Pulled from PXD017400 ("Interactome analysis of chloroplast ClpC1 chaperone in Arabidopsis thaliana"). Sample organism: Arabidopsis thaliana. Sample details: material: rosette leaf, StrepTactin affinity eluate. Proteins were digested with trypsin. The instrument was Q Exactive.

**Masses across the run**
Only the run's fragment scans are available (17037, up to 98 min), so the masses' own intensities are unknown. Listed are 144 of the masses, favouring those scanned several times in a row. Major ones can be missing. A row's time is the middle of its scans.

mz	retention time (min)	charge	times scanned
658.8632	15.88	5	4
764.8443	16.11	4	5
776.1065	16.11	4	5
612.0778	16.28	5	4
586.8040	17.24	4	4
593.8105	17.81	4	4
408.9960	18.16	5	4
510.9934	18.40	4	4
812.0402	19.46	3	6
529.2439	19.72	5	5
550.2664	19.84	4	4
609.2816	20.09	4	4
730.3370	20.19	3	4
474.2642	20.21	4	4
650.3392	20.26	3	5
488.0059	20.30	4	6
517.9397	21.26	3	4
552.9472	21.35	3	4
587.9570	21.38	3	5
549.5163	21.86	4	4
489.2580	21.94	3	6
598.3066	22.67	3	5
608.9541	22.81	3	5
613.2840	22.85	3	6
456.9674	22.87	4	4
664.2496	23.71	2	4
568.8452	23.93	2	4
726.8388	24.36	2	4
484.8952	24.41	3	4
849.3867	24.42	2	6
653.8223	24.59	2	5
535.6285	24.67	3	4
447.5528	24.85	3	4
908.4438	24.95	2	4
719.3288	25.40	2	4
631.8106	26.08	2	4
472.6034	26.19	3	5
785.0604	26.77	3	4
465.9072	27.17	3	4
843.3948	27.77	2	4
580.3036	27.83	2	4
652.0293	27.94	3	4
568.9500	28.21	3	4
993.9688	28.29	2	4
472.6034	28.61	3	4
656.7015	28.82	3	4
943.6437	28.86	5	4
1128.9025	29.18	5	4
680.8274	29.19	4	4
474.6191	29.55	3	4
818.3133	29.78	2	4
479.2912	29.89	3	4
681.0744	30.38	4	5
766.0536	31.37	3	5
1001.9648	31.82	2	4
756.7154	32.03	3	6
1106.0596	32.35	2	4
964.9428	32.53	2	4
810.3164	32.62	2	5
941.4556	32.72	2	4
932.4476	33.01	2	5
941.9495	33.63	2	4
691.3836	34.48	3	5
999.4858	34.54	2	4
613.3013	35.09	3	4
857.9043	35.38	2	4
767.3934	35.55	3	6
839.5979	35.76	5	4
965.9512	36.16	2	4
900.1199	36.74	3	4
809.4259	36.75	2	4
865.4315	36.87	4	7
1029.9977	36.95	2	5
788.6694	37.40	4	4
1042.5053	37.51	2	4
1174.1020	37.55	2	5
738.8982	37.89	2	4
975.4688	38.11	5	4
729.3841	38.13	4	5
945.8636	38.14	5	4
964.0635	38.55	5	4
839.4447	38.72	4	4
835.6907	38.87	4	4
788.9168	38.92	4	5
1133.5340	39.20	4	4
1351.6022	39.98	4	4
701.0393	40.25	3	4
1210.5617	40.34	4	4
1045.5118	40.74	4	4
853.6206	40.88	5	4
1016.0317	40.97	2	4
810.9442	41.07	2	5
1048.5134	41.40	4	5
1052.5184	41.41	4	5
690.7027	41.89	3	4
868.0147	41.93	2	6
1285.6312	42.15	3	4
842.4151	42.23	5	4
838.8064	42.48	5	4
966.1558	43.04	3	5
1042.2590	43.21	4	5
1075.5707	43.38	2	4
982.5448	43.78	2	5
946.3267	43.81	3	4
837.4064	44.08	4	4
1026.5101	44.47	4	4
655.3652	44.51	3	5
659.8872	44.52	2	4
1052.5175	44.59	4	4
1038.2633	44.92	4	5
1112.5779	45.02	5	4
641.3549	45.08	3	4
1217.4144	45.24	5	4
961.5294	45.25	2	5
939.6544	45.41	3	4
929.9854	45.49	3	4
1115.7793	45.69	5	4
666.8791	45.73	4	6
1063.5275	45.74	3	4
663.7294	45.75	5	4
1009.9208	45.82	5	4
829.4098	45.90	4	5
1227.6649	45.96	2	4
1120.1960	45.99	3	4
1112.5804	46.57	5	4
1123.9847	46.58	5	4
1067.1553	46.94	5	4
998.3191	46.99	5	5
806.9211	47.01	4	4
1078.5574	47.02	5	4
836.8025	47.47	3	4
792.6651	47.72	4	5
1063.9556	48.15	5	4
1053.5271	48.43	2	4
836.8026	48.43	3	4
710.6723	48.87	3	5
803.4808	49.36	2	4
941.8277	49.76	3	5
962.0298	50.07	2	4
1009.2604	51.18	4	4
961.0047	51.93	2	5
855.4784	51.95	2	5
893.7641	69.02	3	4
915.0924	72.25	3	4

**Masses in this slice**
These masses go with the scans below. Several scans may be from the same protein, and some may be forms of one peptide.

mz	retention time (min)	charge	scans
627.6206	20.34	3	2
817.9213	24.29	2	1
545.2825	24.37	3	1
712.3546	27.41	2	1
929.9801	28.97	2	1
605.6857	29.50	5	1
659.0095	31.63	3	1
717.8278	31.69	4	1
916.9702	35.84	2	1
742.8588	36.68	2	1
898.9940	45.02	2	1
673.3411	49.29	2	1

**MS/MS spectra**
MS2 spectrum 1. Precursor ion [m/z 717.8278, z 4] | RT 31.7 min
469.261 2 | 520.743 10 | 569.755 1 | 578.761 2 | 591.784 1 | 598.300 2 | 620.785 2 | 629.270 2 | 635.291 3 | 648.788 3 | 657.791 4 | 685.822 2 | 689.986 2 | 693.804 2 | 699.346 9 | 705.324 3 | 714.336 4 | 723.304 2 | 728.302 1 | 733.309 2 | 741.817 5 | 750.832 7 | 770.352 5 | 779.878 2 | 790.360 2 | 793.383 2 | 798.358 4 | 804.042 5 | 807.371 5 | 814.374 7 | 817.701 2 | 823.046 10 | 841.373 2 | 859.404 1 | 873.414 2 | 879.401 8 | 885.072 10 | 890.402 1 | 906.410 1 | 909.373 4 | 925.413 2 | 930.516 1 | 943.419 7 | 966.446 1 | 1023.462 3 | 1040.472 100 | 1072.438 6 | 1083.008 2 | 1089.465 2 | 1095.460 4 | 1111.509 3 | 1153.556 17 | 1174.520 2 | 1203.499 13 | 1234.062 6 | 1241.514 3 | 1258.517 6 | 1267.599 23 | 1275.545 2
Peak assignments: y3 at 469.261; y8++ at 520.743; y4 at 598.300; b6-H2O at 629.270; y17+++ at 689.986; y5 at 699.346; b14-H2O++ at 728.302; y20+++ at 770.352; y12++ at 779.878; y21+++ at 804.042; y6 at 814.374; y22+++ at 823.046; y23+++ at 885.072; b17-NH3++ at 906.410; y7-H2O at 925.413; y7 at 943.419; y8 at 1040.472; y18++ at 1083.008; y19++ at 1111.509; y9 at 1153.556; y22++ at 1234.062; y10 at 1267.599
Suggested sequence: TNWGTSGPHDAGEYKNLPEDTEFFR - 99%

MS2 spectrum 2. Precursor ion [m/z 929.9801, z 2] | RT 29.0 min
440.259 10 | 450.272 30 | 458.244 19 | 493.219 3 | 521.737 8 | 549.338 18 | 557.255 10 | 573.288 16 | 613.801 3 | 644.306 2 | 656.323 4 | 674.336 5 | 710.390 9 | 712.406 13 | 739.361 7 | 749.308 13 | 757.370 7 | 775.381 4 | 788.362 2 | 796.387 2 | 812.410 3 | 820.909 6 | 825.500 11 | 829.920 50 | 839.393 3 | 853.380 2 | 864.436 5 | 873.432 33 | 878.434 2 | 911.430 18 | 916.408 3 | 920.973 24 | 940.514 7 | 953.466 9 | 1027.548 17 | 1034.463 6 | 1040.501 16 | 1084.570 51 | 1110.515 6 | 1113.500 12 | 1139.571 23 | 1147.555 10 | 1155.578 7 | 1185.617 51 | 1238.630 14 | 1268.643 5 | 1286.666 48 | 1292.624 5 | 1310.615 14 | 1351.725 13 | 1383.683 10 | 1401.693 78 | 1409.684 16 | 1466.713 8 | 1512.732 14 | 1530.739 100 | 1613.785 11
Peak assignments: y4 at 450.272; y5 at 549.338; b5 at 573.288; b6-H2O at 656.323; b6 at 674.336; y6 at 712.406; b7-H2O at 757.370; b7 at 775.381; y15-H2O++ at 820.909; y7 at 825.500; y15++ at 829.920; y16-H2O++ at 864.436; y16++ at 873.432; precursor-H2O++ at 920.973; y8 at 940.514; y9 at 1027.548; b10 at 1034.463; y10 at 1084.570; b11 at 1147.555; y11 at 1185.617; y12-H2O at 1268.643; y12 at 1286.666; b12 at 1310.615; y13-H2O at 1383.683; y13 at 1401.693; b13 at 1409.684; b14 at 1466.713; y14-H2O at 1512.732; y14 at 1530.739; b15 at 1613.785
Suggested sequence: LSKEDTTGSDLYVGFVK - 99%

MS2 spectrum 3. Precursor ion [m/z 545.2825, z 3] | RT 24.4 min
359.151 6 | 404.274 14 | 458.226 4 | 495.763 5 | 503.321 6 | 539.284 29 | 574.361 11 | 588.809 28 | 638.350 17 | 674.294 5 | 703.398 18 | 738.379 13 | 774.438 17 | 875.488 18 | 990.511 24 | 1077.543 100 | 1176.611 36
Peak assignments: b4 at 359.151; b5 at 458.226; y9++ at 495.763; y4 at 503.321; y10++ at 539.284; y5 at 574.361; y11++ at 588.809; y12++ at 638.350; y6 at 703.398; y14++ at 738.379; y7 at 774.438; y8 at 875.488; y9 at 990.511; y10 at 1077.543; y11 at 1176.611
Suggested sequence: SAAEVVSDTAEAVKEK - 99%

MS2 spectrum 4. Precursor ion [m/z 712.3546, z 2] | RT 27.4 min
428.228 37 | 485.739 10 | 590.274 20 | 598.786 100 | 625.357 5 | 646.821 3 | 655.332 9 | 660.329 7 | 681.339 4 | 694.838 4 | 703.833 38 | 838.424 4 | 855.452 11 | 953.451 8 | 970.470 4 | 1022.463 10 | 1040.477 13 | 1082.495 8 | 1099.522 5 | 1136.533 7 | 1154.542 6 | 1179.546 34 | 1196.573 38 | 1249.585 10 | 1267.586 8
Peak assignments: y6++ at 428.228; y7++ at 485.739; y9-NH3++ at 590.274; y9++ at 598.786; y4 at 625.357; y10-NH3++ at 646.821; y10++ at 655.332; precursor-NH3++ at 703.833; y6-NH3 at 838.424; y6 at 855.452; y7-NH3 at 953.451; y7 at 970.470; y8-NH3 at 1082.495; y8 at 1099.522; y9-NH3 at 1179.546; y9 at 1196.573; b10 at 1249.585
Suggested sequence: NLPEDTEFFRR - 99%

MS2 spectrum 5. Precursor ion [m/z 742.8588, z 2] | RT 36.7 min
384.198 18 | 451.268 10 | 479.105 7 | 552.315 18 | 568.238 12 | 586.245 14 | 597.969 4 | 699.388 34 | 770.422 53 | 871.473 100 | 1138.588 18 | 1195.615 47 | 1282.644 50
Peak assignments: y3 at 451.268; y4 at 552.315; y5 at 699.388; y6 at 770.422; y7 at 871.473; y10 at 1138.588; y11 at 1195.615; y12 at 1282.644
Suggested sequence: SDSGN[Ammonia-loss]GLTAFTYLR - 70%

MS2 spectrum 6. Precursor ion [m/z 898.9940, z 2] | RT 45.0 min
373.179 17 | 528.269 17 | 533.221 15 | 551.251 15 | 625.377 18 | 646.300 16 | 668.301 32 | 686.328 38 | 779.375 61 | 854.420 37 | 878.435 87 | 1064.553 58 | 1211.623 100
Peak assignments: b7 at 686.328; b9 at 854.420; b11 at 1064.553; b12 at 1211.623
Suggested sequence: FGQGPAQPAPLFVGNIIA - 60%

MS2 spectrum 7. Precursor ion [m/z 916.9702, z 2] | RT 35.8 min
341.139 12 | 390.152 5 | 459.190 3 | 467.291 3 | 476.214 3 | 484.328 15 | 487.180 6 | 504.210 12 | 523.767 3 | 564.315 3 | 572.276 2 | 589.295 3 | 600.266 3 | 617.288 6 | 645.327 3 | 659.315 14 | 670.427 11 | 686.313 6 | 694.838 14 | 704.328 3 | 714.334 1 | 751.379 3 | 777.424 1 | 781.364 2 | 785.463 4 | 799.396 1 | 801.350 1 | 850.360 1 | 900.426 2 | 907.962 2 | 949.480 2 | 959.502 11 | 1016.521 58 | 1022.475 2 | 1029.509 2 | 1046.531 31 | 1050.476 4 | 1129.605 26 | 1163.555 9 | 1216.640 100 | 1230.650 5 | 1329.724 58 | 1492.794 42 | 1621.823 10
Peak assignments: a4 at 476.214; y4 at 484.328; b4-NH3 at 487.180; b4 at 504.210; b5-NH3 at 600.266; b5 at 617.288; y6 at 670.427; b6-H2O at 686.313; b6 at 704.328; y7 at 785.463; b7-H2O at 799.396; precursor-H2O++ at 907.962; y8 at 959.502; y9 at 1016.521; y10 at 1129.605; y11 at 1216.640; y12 at 1329.724; y13 at 1492.794; y14 at 1621.823
Suggested sequence: NPEYISLGC[Propionamide]DSVPVLR - 90%

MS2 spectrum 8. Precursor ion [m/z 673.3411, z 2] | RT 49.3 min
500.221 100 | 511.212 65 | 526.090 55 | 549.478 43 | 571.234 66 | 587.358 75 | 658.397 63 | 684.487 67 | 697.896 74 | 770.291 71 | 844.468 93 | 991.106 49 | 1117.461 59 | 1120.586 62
Peak assignments: y7 at 587.358; y8 at 658.397; y9 at 844.468
Suggested sequence: [Acetyl]-SWWWAGAIGAAK - 80%

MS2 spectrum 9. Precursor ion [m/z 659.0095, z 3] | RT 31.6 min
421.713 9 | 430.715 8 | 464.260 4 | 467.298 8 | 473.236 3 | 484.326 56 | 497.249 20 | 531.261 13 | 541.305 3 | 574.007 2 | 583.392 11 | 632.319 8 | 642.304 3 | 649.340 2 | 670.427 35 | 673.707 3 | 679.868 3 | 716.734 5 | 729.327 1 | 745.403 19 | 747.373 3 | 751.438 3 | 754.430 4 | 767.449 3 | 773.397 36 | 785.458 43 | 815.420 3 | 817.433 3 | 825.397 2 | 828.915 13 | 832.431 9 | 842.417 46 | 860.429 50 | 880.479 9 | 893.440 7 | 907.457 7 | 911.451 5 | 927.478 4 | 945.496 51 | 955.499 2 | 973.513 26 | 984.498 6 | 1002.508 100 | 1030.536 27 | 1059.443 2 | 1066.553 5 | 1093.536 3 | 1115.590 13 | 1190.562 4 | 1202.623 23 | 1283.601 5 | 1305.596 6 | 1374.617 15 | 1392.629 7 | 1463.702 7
Against scan 7, this peptide measures about 142.08 Da heavier. Shared peaks include scan 7's y4, y6 and y7.
Peak assignments: b7-H2O++ at 421.713; b7++ at 430.715; y4-NH3 at 467.298; y4 at 484.326; b4 at 497.249; y5 at 583.392; b5-H2O at 642.304; y6 at 670.427; a6 at 745.403; y7-H2O at 767.449; b6 at 773.397; y7 at 785.458; a7 at 832.431; b7-H2O at 842.417; b7 at 860.429; y8-H2O at 927.478; b8-H2O at 955.499; b8 at 973.513; y9-H2O at 984.498; y9 at 1002.508; b9 at 1030.536; y10 at 1115.590; b10 at 1190.562; y11 at 1202.623; b11 at 1305.596; b12-H2O at 1374.617; b12 at 1392.629
Suggested sequence: RNPEYISLGC[Carbamidomethyl]DSVPVLR - 99%
Further peaks fit a co-eluting peptide: KDISPPLEWYNVPEGTK (3+), giving b7 at 751.438; b8 at 880.479; y8 at 907.457; y9 at 1093.536

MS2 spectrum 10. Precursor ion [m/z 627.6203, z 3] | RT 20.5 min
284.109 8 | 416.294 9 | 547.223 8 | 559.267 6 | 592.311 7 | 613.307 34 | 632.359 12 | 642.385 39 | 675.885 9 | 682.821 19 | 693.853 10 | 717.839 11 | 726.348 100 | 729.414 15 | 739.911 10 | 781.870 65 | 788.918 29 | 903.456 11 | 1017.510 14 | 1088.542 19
Peak assignments: y4 at 416.294; y11++ at 613.307; y6 at 642.385; y13-NH3++ at 717.839; y13++ at 726.348; y7 at 729.414; y14-NH3++ at 781.870; y8 at 903.456; y9 at 1017.510; y10 at 1088.542
Suggested sequence: DGEQPEHANC[Propionamide]SPEGLVK - 90%

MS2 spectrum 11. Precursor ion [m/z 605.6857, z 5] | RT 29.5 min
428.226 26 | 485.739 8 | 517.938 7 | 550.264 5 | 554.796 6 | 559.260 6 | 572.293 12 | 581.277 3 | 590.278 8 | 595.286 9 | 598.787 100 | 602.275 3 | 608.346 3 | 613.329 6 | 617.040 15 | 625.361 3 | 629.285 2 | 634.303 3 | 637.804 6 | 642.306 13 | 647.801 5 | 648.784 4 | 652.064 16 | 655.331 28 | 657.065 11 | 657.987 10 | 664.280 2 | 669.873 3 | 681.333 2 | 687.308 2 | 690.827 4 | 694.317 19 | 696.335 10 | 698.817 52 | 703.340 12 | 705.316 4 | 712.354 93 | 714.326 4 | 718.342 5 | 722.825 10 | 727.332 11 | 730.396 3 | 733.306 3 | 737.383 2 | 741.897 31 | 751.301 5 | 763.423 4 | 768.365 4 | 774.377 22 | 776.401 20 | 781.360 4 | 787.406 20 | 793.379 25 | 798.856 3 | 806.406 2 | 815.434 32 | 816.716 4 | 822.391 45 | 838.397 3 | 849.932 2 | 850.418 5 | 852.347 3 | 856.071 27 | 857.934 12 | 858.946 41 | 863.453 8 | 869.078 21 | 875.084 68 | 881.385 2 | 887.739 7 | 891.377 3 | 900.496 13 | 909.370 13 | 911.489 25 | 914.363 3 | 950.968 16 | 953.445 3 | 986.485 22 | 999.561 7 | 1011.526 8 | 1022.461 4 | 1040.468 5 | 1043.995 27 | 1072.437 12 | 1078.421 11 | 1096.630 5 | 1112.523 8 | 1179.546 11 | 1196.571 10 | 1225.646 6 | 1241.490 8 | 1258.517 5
Relative to scan 1, this peptide measures about 156.11 Da heavier. Shifted by that mass, divided by the ion's charge: scan 1's y3 to 625.361 (y4 here), y8 to 1196.571 (y9 here), y8++ to 598.787 (y9++ here), y12++ to 857.934 (y13++ here), y20+++ to 822.391 (y21+++ here).
Peak assignments: y6++ at 428.226; y7++ at 485.739; y12+++ at 517.938; y8++ at 550.264; y13+++ at 572.293; y9-NH3++ at 590.278; y9++ at 598.787; precursor-NH3^5 at 602.275; y4 at 625.361; y15+++ at 634.303; y10++ at 655.331; y16+++ at 657.987; y17+++ at 696.335; y11-H2O++ at 703.340; y11++ at 712.354; y5-NH3 at 737.383; y19+++ at 774.377; y12++ at 776.401; y20+++ at 793.379; y21+++ at 822.391; y22+++ at 856.071; y13++ at 857.934; y23+++ at 875.084; y15++ at 950.968; y7-NH3 at 953.445; y16++ at 986.485; y17++ at 1043.995; y18++ at 1112.523; y9-NH3 at 1179.546; y9 at 1196.571
Suggested sequence: TNWGTSGPHDAGEYKNLPEDTEFFRR - 99%

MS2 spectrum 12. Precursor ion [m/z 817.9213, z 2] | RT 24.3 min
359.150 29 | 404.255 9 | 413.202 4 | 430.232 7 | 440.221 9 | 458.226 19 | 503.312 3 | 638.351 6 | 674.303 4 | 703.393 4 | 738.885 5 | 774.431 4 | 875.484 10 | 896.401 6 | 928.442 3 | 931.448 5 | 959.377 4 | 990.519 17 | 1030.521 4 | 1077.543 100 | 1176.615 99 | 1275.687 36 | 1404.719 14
Peak assignments: b4 at 359.150; y3 at 404.255; a5 at 430.232; b5-H2O at 440.221; b5 at 458.226; y4 at 503.312; y12++ at 638.351; y6 at 703.393; y7 at 774.431; y8 at 875.484; b10 at 931.448; y9 at 990.519; y10 at 1077.543; y11 at 1176.615; y12 at 1275.687; y13 at 1404.719
Suggested sequence: SAAEVVSDTAEAVKEK picked at isotope +1 - 99%

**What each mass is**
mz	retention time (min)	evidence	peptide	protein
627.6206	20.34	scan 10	DGEQPEHANC[Propionamide]SPEGLVK	BAM3
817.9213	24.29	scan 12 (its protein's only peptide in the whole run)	SAAEVVSDTAEAVKEK picked at isotope +1	hypothetical protein (A0A654EBA5) (rests on one peptide)
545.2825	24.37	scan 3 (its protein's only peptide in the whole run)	SAAEVVSDTAEAVKEK	hypothetical protein (A0A654EBA5) (rests on one peptide)
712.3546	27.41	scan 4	NLPEDTEFFRR	BAM3
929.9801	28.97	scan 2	LSKEDTTGSDLYVGFVK	BAM3
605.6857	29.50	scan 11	TNWGTSGPHDAGEYKNLPEDTEFFRR	BAM3
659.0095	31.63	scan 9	RNPEYISLGC[Carbamidomethyl]DSVPVLR	BAM3
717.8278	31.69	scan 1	TNWGTSGPHDAGEYKNLPEDTEFFR	BAM3
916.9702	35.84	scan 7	NPEYISLGC[Propionamide]DSVPVLR	BAM3
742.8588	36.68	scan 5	SDSGN[Ammonia-loss]GLTAFTYLR (uncertain)	BAM3, if the peptide is right
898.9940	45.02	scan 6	FGQGPAQPAPLFVGNIIA (uncertain)	HCAR, if the peptide is right
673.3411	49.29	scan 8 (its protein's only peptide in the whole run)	[Acetyl]-SWWWAGAIGAAK (uncertain)	VEP1, if the peptide is right (rests on one peptide)

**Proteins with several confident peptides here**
- Scans 1, 2, 4, 7, 9, 10 and 11: 7 peptides of Beta-amylase 3, chloroplastic (BAM3, O23553). These scans cover residues 204-220, 301-326, 424-440 and 519-535 of its 548 residues. Scan 5 may belong here too.